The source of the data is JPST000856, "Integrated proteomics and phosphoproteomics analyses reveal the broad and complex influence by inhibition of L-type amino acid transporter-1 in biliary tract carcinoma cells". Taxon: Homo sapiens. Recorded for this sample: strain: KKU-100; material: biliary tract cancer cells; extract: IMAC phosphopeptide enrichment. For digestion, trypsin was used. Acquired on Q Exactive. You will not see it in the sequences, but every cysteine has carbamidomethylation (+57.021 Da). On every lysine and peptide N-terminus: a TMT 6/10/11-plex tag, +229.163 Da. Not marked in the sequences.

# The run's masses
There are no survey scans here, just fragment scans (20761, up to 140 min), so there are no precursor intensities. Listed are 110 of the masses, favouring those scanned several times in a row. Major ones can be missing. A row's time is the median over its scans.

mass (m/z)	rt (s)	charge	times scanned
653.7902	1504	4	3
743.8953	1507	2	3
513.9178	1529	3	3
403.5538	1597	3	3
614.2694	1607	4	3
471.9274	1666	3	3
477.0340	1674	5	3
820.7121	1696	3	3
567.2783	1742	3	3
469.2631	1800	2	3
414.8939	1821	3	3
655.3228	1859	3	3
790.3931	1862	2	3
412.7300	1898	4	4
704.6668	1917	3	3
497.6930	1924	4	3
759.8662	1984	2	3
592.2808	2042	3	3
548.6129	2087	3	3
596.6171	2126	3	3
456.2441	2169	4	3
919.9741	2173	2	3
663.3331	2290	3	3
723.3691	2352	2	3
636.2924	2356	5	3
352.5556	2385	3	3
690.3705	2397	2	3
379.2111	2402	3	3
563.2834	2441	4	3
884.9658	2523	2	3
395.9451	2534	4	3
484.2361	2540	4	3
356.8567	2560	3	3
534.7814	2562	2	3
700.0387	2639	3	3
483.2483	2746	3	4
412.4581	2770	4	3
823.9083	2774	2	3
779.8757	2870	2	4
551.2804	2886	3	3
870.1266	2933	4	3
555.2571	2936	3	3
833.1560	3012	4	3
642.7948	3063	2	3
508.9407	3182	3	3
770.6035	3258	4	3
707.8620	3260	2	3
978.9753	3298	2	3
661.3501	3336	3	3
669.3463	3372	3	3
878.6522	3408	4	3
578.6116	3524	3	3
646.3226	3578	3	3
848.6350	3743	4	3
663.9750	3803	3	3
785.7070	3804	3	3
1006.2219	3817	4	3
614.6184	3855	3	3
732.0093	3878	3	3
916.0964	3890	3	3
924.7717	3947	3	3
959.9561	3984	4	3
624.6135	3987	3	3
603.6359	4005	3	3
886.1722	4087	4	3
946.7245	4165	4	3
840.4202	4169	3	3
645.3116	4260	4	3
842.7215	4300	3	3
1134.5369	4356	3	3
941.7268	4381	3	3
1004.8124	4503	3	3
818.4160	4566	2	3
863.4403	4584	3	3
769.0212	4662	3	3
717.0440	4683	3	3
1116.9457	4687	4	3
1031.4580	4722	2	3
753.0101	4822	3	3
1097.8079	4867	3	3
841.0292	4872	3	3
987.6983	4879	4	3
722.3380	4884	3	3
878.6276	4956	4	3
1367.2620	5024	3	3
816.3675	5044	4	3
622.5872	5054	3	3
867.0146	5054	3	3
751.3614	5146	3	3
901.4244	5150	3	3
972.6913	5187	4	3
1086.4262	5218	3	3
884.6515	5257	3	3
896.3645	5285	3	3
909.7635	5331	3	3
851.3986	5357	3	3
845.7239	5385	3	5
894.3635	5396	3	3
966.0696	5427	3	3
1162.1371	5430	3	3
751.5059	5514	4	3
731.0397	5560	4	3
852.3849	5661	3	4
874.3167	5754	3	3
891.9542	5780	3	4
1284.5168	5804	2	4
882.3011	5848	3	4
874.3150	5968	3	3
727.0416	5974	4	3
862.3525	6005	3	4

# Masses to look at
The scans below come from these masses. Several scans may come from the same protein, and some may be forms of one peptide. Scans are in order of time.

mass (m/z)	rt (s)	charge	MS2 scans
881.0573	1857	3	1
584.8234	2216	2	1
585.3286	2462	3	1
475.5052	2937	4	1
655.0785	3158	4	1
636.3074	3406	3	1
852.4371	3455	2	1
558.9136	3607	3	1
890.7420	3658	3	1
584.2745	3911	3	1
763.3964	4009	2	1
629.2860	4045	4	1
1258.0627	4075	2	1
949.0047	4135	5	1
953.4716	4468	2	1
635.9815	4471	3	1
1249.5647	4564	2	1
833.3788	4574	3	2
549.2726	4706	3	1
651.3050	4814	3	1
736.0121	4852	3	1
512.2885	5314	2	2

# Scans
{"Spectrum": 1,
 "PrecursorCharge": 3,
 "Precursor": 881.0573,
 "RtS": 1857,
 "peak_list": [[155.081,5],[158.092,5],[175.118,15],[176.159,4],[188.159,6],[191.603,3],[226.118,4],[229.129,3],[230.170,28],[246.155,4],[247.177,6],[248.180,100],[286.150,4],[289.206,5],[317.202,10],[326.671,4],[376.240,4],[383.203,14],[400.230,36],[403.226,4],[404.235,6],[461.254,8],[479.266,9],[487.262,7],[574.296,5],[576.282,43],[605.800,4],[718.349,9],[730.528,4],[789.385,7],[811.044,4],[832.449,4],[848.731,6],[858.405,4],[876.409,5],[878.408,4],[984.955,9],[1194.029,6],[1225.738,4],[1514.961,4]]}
Proposed peptide: unidentified

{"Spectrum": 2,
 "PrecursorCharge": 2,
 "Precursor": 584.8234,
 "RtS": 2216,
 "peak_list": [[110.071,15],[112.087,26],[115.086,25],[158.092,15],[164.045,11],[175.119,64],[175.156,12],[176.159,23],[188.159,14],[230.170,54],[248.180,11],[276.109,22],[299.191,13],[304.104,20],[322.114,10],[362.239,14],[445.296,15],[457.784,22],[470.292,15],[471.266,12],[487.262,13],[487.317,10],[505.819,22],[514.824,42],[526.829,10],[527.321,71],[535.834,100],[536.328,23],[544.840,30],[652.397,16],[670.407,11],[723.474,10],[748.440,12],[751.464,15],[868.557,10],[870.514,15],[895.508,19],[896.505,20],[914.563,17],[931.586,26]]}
Proposed peptide: TRIS[+79.9663]NLR
Confidence in the match: leaning
From: Putative protein FAM47C (FAM47C, Q5HY64), if the peptide is right
Annotation:
112.087,imm R-NH3
158.092,y1-NH3+
175.119,y1+
230.170,cleaved tag
470.292,b2-NH3+
471.266,y4-H3PO4+
487.317,b2+
535.834,precursor-H3PO4++

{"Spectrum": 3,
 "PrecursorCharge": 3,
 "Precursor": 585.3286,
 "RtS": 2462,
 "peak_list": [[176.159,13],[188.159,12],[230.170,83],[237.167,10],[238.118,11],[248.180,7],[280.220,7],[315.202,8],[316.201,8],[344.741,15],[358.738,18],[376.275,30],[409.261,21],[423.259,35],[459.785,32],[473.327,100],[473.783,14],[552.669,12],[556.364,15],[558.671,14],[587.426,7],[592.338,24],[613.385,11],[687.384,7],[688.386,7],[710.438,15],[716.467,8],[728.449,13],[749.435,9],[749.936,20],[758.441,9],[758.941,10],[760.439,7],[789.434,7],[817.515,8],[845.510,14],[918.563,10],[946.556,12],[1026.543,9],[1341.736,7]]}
Proposed peptide: KEETPGT[+79.9663]PK
Confidence in the match: confident
From: Translocation protein SEC62 (SEC62, Q99442)
Annotation:
230.170,cleaved tag
237.167,y2++
358.738,b2++
376.275,y1+
423.259,b3++
473.327,y2+
473.783,b4++
552.669,precursor-H3PO4+++
556.364,y3-H3PO4+
587.426,b1+
592.338,b7-H3PO4++
613.385,y4-H3PO4+
710.438,y5-H3PO4+
716.467,b2+
817.515,a3+
845.510,b3+
918.563,a4+
946.556,b4+

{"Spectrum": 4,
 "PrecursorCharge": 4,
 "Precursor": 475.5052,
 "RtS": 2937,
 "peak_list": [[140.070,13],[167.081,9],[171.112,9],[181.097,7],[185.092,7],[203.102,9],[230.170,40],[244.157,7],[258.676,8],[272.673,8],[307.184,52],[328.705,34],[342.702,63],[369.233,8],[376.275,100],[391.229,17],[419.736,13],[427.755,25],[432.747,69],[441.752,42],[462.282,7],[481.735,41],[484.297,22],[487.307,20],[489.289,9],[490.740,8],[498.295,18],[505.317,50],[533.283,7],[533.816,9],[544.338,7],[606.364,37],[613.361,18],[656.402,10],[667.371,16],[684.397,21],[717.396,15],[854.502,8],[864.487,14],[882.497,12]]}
Proposed peptide: RSAS[+79.9663]APTLAETEK
Confidence in the match: confident
From: a variant or close relative of Liprin-beta-1 (PPFIBP1, Q86W92)
Annotation:
230.170,cleaved tag
244.157,y2-H2O++
272.673,b3++
307.184,b4-H3PO4++
342.702,b5-H3PO4++
376.275,y1+
391.229,b6-H3PO4++
441.752,b7-H3PO4++
481.735,b7-H2O++
487.307,y2-H2O+
490.740,b7++
498.295,b8-H3PO4++
505.317,y2+
533.816,b9-H3PO4++
544.338,b3+
606.364,y3+
613.361,b4-H3PO4+
684.397,b5-H3PO4+
717.396,y4-H2O+
882.497,b7-H3PO4+

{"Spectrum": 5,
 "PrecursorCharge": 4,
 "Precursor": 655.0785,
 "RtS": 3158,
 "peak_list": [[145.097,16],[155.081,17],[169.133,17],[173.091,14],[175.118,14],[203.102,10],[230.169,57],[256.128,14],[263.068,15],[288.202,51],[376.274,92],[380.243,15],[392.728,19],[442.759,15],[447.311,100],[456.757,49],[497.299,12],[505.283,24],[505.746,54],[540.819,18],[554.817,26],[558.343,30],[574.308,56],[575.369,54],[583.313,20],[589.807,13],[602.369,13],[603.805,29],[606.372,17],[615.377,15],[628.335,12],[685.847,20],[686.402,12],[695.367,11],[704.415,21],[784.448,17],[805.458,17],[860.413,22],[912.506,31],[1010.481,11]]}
Proposed peptide: RSLS[+79.9663]EQPVM[+15.9949]DTATATEQAK
Confidence in the match: leaning
Not ruled out: RS[+79.9663]LSEQPVM[+15.9949]DTATATEQAK (doubtful)
Positional isomers that this scan does not fully resolve.
From: Negative elongation factor E (NELFE, P18615)
Annotation (first sequence):
145.097,int TA-CO
155.081,int TA-H2O
173.091,int TA
230.169,cleaved tag
263.068,int M[+15.9949]D
376.274,y1+
392.728,b5-H3PO4++
447.311,y2+
456.757,b6-H3PO4++
505.283,b7-H3PO4++
505.746,b6++
554.817,b8-H3PO4++
558.343,y3-NH3+
575.369,y3+
603.805,b8++
628.335,b9-H3PO4++
685.847,b10-H3PO4++
686.402,y4-H2O+
704.415,y4+
784.448,b5-H3PO4+
805.458,y5+
912.506,b6-H3PO4+
1010.481,b6+

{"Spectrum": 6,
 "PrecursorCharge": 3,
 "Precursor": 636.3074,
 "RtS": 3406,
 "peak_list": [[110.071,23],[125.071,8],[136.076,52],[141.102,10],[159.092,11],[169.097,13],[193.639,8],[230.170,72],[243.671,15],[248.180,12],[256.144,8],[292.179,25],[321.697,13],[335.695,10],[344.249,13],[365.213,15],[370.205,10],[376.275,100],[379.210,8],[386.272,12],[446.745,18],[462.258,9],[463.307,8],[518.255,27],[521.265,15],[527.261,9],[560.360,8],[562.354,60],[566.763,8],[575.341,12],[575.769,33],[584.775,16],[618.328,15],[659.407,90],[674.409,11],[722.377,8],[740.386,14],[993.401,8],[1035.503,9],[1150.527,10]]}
Proposed peptide: RQS[+79.9663]SSYDDPWK
Confidence in the match: fairly confident
Not ruled out: RQSS[+79.9663]SYDDPWK (doubtful)
Positional isomers that this scan does not fully resolve.
From: RalBP1-associated Eps domain-containing protein 1 (REPS1, Q96D71)
Annotation (first sequence):
136.076,imm Y
159.092,imm W
193.639,b1++
230.170,cleaved tag
292.179,b3-H3PO4++
321.697,y3-NH3++
335.695,b4-H3PO4++
376.275,y1+
379.210,b5-H3PO4++
386.272,b1+
518.255,b7-H3PO4++
562.354,y2+
575.769,b8-H3PO4++
659.407,y3+
1035.503,b7-H3PO4+
1150.527,b8-H3PO4+

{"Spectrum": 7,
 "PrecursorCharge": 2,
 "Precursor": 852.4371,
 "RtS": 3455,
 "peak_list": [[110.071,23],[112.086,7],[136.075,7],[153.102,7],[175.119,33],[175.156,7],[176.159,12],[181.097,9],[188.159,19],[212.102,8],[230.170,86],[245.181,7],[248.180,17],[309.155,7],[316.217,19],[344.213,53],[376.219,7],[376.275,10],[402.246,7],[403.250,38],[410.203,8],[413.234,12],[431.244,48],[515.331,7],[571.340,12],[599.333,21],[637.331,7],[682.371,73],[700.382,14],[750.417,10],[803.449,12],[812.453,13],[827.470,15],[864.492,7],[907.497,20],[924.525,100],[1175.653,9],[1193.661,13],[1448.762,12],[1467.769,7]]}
Proposed peptide: NSPAT[+79.9663]PPNTLNLR
Confidence in the match: confident
From: Amyloid beta precursor protein binding family B member 2 (APBB2, Q92870)
Annotation:
112.086,imm R-NH3
175.119,y1+
212.102,int PN
230.170,cleaved tag
309.155,int PPN
316.217,a1+
344.213,b1+
402.246,y3+
403.250,a2+
410.203,int PPNT
413.234,b2-H2O+
431.244,b2+
515.331,y4+
571.340,a4+
599.333,b4+
637.331,int PPNTLN
682.371,b5-H3PO4+
803.449,precursor-H3PO4++
827.470,y7+
907.497,y8-NH3+
924.525,y8+
1175.653,y11-H3PO4+

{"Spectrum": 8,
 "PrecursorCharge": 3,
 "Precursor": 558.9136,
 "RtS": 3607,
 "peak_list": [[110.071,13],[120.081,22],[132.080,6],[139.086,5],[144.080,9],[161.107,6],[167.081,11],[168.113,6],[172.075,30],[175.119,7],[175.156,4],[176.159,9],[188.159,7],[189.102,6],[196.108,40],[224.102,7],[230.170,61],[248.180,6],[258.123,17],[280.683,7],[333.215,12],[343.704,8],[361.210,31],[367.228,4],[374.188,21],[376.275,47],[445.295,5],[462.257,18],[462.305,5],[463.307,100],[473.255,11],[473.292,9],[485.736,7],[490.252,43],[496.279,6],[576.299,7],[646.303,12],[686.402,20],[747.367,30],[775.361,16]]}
Proposed peptide: MESS[+79.9663]FGS[+79.9663]PSK
Confidence in the match: leaning
Not ruled out: MES[+79.9663]SFGS[+79.9663]PSK (doubtful)
Positional isomers that this scan does not fully resolve.
From: Activating transcription factor 7-interacting protein 1 (ATF7IP, Q6VMQ6)
Annotation (first sequence):
120.081,imm F
230.170,cleaved tag
280.683,y3++
333.215,a1+
343.704,y5-H3PO4++
361.210,b1+
376.275,y1+
445.295,y2-H2O+
462.257,a2+
463.307,y2+
490.252,b2+
646.303,b4-H3PO4+
686.402,y5-H3PO4+

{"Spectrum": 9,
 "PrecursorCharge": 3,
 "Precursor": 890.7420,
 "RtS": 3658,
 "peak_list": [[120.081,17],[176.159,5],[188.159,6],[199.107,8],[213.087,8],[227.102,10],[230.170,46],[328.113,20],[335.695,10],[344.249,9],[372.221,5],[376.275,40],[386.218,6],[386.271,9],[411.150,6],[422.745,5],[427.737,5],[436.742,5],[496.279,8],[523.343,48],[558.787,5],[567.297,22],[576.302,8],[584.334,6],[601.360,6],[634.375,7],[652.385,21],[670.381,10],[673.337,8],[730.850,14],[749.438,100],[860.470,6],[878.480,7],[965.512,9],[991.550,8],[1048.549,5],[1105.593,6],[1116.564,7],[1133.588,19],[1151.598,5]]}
Proposed peptide: RSQS[+79.9663]TTFNPDDM[+15.9949]SEPEFK
Confidence in the match: fairly confident
From: Liprin-beta-1 (PPFIBP1, Q86W92)
Annotation:
120.081,imm F
199.107,int EP-CO
213.087,int PD
227.102,int EP
230.170,cleaved tag
328.113,int PDD
335.695,b4-H3PO4++
376.275,y1+
386.218,b5-H3PO4++
386.271,b1+
436.742,b6-H3PO4++
523.343,y2+
567.297,b8-H3PO4++
584.334,b3-NH3+
601.360,b3+
634.375,y3-H2O+
652.385,y3+
670.381,b4-H3PO4+
673.337,b10-H3PO4++
730.850,b11-H3PO4++
749.438,y4+
860.470,y5-H2O+
878.480,y5+
965.512,y6+
1048.549,y7-CH4SO+
1133.588,b8-H3PO4+

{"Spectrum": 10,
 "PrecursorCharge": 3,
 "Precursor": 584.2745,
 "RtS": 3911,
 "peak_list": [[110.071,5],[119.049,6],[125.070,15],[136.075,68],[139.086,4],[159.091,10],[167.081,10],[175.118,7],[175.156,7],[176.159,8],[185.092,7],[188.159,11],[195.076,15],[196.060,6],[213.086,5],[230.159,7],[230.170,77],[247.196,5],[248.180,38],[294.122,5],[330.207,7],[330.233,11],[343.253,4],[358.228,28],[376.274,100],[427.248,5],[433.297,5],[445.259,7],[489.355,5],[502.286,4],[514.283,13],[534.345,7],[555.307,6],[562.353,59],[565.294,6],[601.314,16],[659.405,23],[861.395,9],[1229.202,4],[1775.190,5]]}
Compared with scan 6, the neutral mass is about 156.10 Da lighter. Recurring here: scan 6's y1+, y2+ and y3+.
Proposed peptide: QSS[+79.9663]SYDDPWK
Confidence in the match: tentative
Not ruled out: QSSSY[+79.9663]DDPWK (doubtful); QSSS[+79.9663]YDDPWK (doubtful)
Positional isomers that this scan does not fully resolve.
From: RalBP1-associated Eps domain-containing protein 1 (REPS1, Q96D71)
Annotation (first sequence):
136.075,imm Y
159.091,imm W
185.092,int DP-CO
213.086,int DP
230.170,cleaved tag
330.207,y3++
330.233,a1+
358.228,b1+
376.274,y1+
427.248,b2-H2O+
445.259,b2+
514.283,b3-H3PO4+
562.353,y2+
601.314,b4-H3PO4+
659.405,y3+

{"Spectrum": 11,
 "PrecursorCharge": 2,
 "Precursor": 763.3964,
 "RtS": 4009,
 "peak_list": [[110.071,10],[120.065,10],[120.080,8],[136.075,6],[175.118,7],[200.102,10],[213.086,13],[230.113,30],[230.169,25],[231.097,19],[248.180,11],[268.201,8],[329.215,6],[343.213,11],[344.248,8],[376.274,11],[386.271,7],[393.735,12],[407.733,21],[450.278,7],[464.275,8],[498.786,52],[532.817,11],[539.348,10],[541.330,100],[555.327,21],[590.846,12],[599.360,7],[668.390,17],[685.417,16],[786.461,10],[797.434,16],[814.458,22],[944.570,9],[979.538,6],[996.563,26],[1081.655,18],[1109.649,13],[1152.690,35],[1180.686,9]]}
Proposed peptide: RGLEELS[+79.9663]LAQT
Confidence in the match: confident
From: H(+)/Cl(-) exchange transporter 7 (CLCN7, P51798)
Annotation:
120.065,y1+
200.102,int AQ
230.113,y2-H2O+
230.169,cleaved tag
231.097,y2-NH3+
386.271,b1+
407.733,b5++
464.275,b6++
498.786,b7-H3PO4++
539.348,b3-NH3+
555.327,b8-H3PO4++
590.846,b9-H3PO4++
668.390,b4-NH3+
685.417,b4+
786.461,a5+
797.434,b5-NH3+
814.458,b5+
996.563,b7-H3PO4+
1109.649,b8-H3PO4+
1180.686,b9-H3PO4+

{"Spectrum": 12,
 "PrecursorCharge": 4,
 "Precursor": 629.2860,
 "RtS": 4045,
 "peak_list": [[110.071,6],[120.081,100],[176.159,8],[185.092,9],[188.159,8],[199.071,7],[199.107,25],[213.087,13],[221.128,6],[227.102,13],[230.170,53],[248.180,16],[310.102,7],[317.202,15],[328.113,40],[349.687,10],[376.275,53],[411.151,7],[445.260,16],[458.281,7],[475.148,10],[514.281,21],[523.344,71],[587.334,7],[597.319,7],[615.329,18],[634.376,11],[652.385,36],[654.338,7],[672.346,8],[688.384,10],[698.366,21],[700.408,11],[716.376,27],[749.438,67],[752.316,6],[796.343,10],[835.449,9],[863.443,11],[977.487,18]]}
Relative to scan 9, the neutral mass is about 156.09 Da lighter. The peaks in common include scan 9's y1+, y2+, y3+ and y4+. Shifted by that mass: scan 9's b3+ to 445.260 (b2+ here).
Proposed peptide: SQS[+79.9663]TTFNPDDM[+15.9949]SEPEFK
Confidence in the match: fairly confident
Not ruled out: SQST[+79.9663]TFNPDDM[+15.9949]SEPEFK (doubtful)
Positional isomers that this scan does not fully resolve.
From: Liprin-beta-1 (PPFIBP1, Q86W92)
Annotation (first sequence):
120.081,imm F
185.092,int PD-CO
199.107,int EP-CO
213.087,int PD
227.102,int EP
230.170,cleaved tag
317.202,b1+
328.113,int PDD
376.275,y1+
445.260,b2+
475.148,int PDDM[+15.9949]
514.281,b3-H3PO4+
523.344,y2+
615.329,b4-H3PO4+
634.376,y3-H2O+
652.385,y3+
716.376,b5-H3PO4+
749.438,y4+
796.343,b5-H2O+
863.443,b6-H3PO4+
977.487,b7-H3PO4+

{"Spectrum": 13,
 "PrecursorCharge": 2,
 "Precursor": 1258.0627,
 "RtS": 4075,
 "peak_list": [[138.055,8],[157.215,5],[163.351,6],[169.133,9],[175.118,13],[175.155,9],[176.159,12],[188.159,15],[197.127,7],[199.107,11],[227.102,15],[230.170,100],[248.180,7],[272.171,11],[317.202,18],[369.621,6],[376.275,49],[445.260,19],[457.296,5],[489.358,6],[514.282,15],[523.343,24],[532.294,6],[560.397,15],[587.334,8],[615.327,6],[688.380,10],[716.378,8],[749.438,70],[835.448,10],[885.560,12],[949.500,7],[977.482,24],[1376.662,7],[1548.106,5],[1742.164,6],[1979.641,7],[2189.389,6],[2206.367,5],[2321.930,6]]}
Proposed peptide: SQST[+79.9663]TFNPDDM[+15.9949]SEPEFK at M+1
Confidence in the match: tentative
Not ruled out: SQSTT[+79.9663]FNPDDM[+15.9949]SEPEFK at M+1 (doubtful); SQS[+79.9663]TTFNPDDM[+15.9949]SEPEFK at M+1 (doubtful)
Positional isomers that this scan does not fully resolve.
From: Liprin-beta-1 (PPFIBP1, Q86W92)
Annotation (first sequence):
199.107,int EP-CO
227.102,int EP
230.170,cleaved tag
317.202,b1+
376.275,y1+
445.260,b2+
514.282,b3-H2O+
523.343,y2+
532.294,b3+
615.327,b4-H3PO4+
716.378,b5-H3PO4+
749.438,y4+
977.482,b7-H3PO4+

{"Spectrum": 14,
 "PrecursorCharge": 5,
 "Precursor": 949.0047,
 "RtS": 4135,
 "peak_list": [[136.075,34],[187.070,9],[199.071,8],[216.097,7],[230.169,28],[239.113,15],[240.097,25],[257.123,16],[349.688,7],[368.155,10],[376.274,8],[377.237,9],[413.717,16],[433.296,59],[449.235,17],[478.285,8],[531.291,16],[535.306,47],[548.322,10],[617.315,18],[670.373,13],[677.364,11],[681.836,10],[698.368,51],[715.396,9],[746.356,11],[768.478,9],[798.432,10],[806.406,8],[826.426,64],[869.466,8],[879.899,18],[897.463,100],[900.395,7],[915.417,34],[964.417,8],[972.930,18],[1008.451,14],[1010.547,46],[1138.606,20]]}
Proposed peptide: FTGYQAIQQQSSSETEGEGGNTADAS[+79.9663]S[+79.9663]EEEGDRVEEDGK
Confidence in the match: doubtful
Not ruled out: FTGYQAIQQQS[+79.9663]SSETEGEGGNTADAS[+79.9663]SEEEGDRVEEDGK (doubtful); FTGYQAIQQQSS[+79.9663]SETEGEGGNTADAS[+79.9663]SEEEGDRVEEDGK (doubtful); FTGYQAIQQQSSS[+79.9663]ETEGEGGNTADAS[+79.9663]SEEEGDRVEEDGK (doubtful)
Positional isomers that this scan does not fully resolve.
From: Hepatoma-derived growth factor-related protein 3 (HDGFL3, Q9Y3E1), if the peptide is right
Annotation (first sequence):
136.075,imm Y
187.070,int EG
216.097,int QS
230.169,cleaved tag
257.123,int QQ
376.274,y1+
377.237,b1+
433.296,y2+
478.285,b2+
531.291,y7++
535.306,b3+
548.322,y3+
617.315,y9++
670.373,a4+
677.364,y4+
681.836,y10++
698.368,b4+
746.356,y11++
798.432,a5+
806.406,y5+
826.426,b5+
869.466,a6+
897.463,b6+
1010.547,b7+
1138.606,b8+

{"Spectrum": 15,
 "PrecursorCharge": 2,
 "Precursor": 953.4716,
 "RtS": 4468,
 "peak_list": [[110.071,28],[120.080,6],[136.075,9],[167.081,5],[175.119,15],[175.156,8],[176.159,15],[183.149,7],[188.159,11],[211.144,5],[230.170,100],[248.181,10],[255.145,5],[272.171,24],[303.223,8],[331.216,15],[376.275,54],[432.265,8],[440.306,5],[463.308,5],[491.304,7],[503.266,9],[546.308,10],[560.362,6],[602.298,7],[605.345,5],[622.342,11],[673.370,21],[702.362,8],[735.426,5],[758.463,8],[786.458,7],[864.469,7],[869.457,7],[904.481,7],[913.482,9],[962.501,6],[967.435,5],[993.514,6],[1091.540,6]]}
Proposed peptide: TTNS[+79.9663]SLEEIMDK
Confidence in the match: tentative
Not ruled out: TTNSS[+79.9663]LEEIMDK (tentative)
Positional isomers that this scan does not fully resolve.
From: Intermembrane lipid transfer protein VPS13C (VPS13C, Q709C8)
Annotation (first sequence):
230.170,cleaved tag
303.223,a1+
331.216,b1+
376.275,y1+
432.265,b2+
491.304,y2+
546.308,b3+
622.342,y3+
702.362,b5-H3PO4+
735.426,y4+
864.469,y5+
904.481,precursor-H3PO4++
993.514,y6+

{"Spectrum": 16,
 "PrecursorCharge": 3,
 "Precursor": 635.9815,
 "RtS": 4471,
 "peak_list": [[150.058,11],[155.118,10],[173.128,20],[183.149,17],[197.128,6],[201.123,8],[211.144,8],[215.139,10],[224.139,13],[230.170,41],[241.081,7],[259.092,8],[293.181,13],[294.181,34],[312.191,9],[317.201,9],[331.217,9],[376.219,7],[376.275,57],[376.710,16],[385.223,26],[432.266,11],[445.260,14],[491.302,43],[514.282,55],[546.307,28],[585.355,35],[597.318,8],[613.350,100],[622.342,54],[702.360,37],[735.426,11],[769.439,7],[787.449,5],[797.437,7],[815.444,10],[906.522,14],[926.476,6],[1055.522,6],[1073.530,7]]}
Proposed peptide: TTNS[+79.9663]SLEEIMDK
Confidence in the match: leaning
Not ruled out: TTNSS[+79.9663]LEEIMDK (doubtful)
Positional isomers that this scan does not fully resolve.
From: Intermembrane lipid transfer protein VPS13C (VPS13C, Q709C8)
Annotation (first sequence):
230.170,cleaved tag
331.217,b1+
376.275,y1+
432.266,b2+
491.302,y2+
546.307,b3+
597.318,y8++
622.342,y3+
702.360,b5-H3PO4+
735.426,y4+
815.444,b6-H3PO4+
1073.530,b8-H3PO4+

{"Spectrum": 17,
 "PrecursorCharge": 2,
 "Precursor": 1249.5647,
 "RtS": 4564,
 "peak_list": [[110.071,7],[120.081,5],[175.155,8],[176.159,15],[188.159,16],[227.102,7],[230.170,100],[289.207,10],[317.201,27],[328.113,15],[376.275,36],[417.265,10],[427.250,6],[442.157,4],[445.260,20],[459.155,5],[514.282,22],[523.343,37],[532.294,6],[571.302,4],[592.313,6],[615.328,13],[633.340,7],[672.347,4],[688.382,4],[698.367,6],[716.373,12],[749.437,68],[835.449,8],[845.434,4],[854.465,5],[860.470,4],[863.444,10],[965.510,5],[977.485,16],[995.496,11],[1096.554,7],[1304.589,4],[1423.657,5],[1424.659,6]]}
Relative to scan 12, the neutral mass is about 16.00 Da lighter. Recurring here: scan 12's b1+, b2+, y1+, y2+ and y4+.
Proposed peptide: SQSTT[+79.9663]FNPDDMSEPEFK
Confidence in the match: fairly confident
Not ruled out: SQST[+79.9663]TFNPDDMSEPEFK (doubtful)
Positional isomers that this scan does not fully resolve.
From: Liprin-beta-1 (PPFIBP1, Q86W92)
Annotation (first sequence):
120.081,imm F
227.102,int EP
230.170,cleaved tag
289.207,a1+
317.201,b1+
328.113,int PDD
376.275,y1+
417.265,a2+
427.250,b2-H2O+
442.157,int NPDD
445.260,b2+
459.155,int PDDM
514.282,b3-H2O+
523.343,y2+
532.294,b3+
615.328,b4-H2O+
633.340,b4+
716.373,b5-H3PO4+
749.437,y4+
860.470,y5-H2O+
863.444,b6-H3PO4+
965.510,y6+
977.485,b7-H3PO4+
1096.554,y7+
1304.589,b10-H3PO4+
1423.657,y10+
1424.659,y10+ isotope

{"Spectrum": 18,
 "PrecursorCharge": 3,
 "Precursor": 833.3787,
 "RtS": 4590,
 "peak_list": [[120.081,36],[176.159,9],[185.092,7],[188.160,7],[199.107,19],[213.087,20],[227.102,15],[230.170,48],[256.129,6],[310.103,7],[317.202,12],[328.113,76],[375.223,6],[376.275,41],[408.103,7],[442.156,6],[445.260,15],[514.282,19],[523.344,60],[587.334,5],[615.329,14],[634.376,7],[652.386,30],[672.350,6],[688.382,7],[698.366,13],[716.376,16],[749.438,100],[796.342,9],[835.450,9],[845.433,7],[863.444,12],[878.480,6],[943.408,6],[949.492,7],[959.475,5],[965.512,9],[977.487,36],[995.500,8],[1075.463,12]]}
Same neutral mass as scan 17, in a different charge state and at about the same time. A modification may sit on another residue here, which would move the fragments between the two sites. Recurring here: that scan's b1+, b2+, y1+, y2+, y4+ and y6+.
Proposed peptide: SQS[+79.9663]TTFNPDDMSEPEFK
Confidence in the match: fairly confident
Not ruled out: SQST[+79.9663]TFNPDDMSEPEFK (doubtful)
Positional isomers that this scan does not fully resolve.
From: Liprin-beta-1 (PPFIBP1, Q86W92)
Annotation (first sequence):
120.081,imm F
185.092,int PD-CO
199.107,int EP-CO
213.087,int PD
227.102,int EP
230.170,cleaved tag
317.202,b1+
328.113,int PDD
375.223,y4++
376.275,y1+
442.156,int NPDD
445.260,b2+
514.282,b3-H3PO4+
523.344,y2+
615.329,b4-H3PO4+
634.376,y3-H2O+
652.386,y3+
716.376,b5-H3PO4+
749.438,y4+
796.342,b5-H2O+
863.444,b6-H3PO4+
878.480,y5+
943.408,b6-H2O+
965.512,y6+
977.487,b7-H3PO4+
1075.463,b7+

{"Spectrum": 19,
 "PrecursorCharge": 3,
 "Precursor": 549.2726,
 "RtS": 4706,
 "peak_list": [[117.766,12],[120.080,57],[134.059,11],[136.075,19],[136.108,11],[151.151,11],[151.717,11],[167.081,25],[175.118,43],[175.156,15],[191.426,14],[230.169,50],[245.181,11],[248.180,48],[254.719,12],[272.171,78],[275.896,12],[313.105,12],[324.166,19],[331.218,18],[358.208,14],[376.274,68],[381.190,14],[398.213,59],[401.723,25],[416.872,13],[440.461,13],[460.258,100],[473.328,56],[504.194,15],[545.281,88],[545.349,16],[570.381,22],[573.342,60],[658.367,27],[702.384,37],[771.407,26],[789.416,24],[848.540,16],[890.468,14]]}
Proposed peptide: TELESTIFGS[+79.9663]PR
Confidence in the match: confident
From: Protein phosphatase 1 regulatory subunit 3C (PPP1R3C, Q9UQK1)
Annotation:
120.080,imm F
175.118,y1+
230.169,cleaved tag
272.171,y2+
331.218,b1+
398.213,y4-H3PO4+
460.258,b2+
545.281,y5-H3PO4+
545.349,a3+
573.342,b3+
658.367,y6-H3PO4+
702.384,b4+
771.407,b5-H2O+
789.416,b5+
890.468,b6+

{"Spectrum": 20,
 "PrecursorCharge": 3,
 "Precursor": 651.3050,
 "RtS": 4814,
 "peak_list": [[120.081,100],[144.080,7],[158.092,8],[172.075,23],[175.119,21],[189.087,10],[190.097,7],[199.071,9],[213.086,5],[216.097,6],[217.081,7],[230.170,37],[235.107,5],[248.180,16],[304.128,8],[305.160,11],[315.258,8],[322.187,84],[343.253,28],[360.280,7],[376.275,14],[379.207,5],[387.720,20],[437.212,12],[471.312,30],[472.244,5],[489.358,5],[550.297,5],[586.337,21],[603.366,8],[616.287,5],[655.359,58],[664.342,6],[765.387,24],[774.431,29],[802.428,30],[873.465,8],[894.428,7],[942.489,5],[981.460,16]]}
Proposed peptide: LQDS[+79.9663]FASETNLDFR
Confidence in the match: confident
From: Nuclear pore complex protein Nup205 (NUP205, Q92621)
Annotation:
120.081,imm F
158.092,y1-NH3+
175.119,y1+
189.087,int SE-CO
199.071,int SE-H2O
216.097,int TN
217.081,int SE
230.170,cleaved tag
305.160,y2-NH3+
315.258,a1+
322.187,y2+
343.253,b1+
437.212,y3+
471.312,b2+
550.297,y4+
586.337,b3+
655.359,b4-H3PO4+
664.342,y5+
765.387,y6+
802.428,b5-H3PO4+
873.465,b6-H3PO4+
894.428,y7+
981.460,y8+

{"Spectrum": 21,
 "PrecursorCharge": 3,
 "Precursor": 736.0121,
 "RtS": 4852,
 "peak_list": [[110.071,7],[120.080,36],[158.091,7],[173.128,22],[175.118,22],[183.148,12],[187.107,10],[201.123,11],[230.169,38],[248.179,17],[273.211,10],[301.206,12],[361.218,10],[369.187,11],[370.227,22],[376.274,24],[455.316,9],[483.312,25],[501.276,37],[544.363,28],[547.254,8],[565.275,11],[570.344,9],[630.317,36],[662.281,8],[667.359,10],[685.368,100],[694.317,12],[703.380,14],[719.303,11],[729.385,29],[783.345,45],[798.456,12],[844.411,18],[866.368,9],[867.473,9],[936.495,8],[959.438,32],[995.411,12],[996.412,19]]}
Proposed peptide: AS[+79.9663]LSDLSSLDDVEGM[+15.9949]SVR
Confidence in the match: fairly confident
From: E3 ubiquitin-protein ligase RNF34 (RNF34, Q969K3)
Annotation:
158.091,y1-NH3+
175.118,y1+
230.169,cleaved tag
273.211,a1+
301.206,b1+
361.218,y3+
370.227,b2-H3PO4+
483.312,b3-H3PO4+
501.276,y5-CH4SO+
565.275,y5+
570.344,b4-H3PO4+
630.317,y6-CH4SO+
685.368,b5-H3PO4+
694.317,y6+
729.385,y7-CH4SO+
783.345,b5+
798.456,b6-H3PO4+
844.411,y8-CH4SO+
959.438,y9-CH4SO+

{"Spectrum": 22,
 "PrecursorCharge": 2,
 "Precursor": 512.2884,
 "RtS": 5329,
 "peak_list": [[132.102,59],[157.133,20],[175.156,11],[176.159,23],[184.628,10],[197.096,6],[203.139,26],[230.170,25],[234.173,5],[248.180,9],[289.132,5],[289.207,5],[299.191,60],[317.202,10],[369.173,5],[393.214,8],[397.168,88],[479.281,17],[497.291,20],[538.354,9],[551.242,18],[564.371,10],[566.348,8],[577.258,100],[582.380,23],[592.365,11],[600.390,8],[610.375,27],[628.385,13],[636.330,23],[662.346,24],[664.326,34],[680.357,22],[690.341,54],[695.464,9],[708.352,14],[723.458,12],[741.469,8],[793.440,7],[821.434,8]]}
Proposed peptide: S[+79.9663]PTLLAL
Confidence in the match: confident
From: Fos-related antigen 2 (FOSL2, P15408) (or a close relative)
Annotation:
132.102,y1+
203.139,y2+
230.170,cleaved tag
369.173,a1+
397.168,b1+
497.291,b3-H3PO4+
577.258,b3-H2O+
610.375,b4-H3PO4+
680.357,a4+
690.341,b4-H2O+
708.352,b4+
723.458,b5-H3PO4+
793.440,a5+
821.434,b5+

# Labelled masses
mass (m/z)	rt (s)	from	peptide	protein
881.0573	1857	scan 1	unlabelled	-
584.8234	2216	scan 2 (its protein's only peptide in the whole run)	TRIS[+79.9663]NLR (uncertain)	FAM47C, if the peptide is right (rests on one peptide)
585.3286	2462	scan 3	KEETPGT[+79.9663]PK	SEC62
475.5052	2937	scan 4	RSAS[+79.9663]APTLAETEK	a variant or close relative of PPFIBP1
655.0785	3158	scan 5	RSLS[+79.9663]EQPVM[+15.9949]DTATATEQAK (site uncertain)	NELFE
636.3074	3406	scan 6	RQS[+79.9663]SSYDDPWK (site uncertain)	REPS1
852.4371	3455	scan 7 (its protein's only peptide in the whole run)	NSPAT[+79.9663]PPNTLNLR	APBB2 (rests on one peptide)
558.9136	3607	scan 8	MESS[+79.9663]FGS[+79.9663]PSK (site uncertain)	ATF7IP
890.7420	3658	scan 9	RSQS[+79.9663]TTFNPDDM[+15.9949]SEPEFK	PPFIBP1
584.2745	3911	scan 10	QSS[+79.9663]SYDDPWK (site uncertain)	REPS1
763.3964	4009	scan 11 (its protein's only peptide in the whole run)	RGLEELS[+79.9663]LAQT	CLCN7 (rests on one peptide)
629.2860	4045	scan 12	SQS[+79.9663]TTFNPDDM[+15.9949]SEPEFK (site uncertain)	PPFIBP1
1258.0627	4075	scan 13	SQST[+79.9663]TFNPDDM[+15.9949]SEPEFK at M+1 (site uncertain)	PPFIBP1
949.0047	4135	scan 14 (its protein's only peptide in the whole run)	FTGYQAIQQQSSSETEGEGGNTADAS[+79.9663]S[+79.9663]EEEGDRVEEDGK (only a guess)	HDGFL3, if the peptide is right (rests on one peptide)
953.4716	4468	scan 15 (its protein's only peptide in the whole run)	TTNS[+79.9663]SLEEIMDK (site uncertain)	VPS13C (rests on one peptide)
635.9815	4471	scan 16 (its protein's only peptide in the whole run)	TTNS[+79.9663]SLEEIMDK (site uncertain)	VPS13C (rests on one peptide)
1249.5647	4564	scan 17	SQSTT[+79.9663]FNPDDMSEPEFK (site uncertain)	PPFIBP1
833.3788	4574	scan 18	SQS[+79.9663]TTFNPDDMSEPEFK (site uncertain)	PPFIBP1
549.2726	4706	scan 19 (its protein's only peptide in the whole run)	TELESTIFGS[+79.9663]PR	PPP1R3C (rests on one peptide)
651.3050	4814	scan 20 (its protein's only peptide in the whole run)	LQDS[+79.9663]FASETNLDFR	NUP205 (rests on one peptide)
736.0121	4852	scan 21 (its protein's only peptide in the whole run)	AS[+79.9663]LSDLSSLDDVEGM[+15.9949]SVR	RNF34 (rests on one peptide)
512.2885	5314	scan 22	S[+79.9663]PTLLAL	FOSL2 (or a close relative)

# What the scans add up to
- Scans 4, 9, 12, 13, 17 and 18: 3 peptides of Liprin-beta-1 (PPFIBP1, Q86W92) or of its close relatives.
- Scans 6 and 10: 2 peptides of RalBP1-associated Eps domain-containing protein 1 (REPS1, Q96D71). These scans cover residues 270-280 of its 796 residues.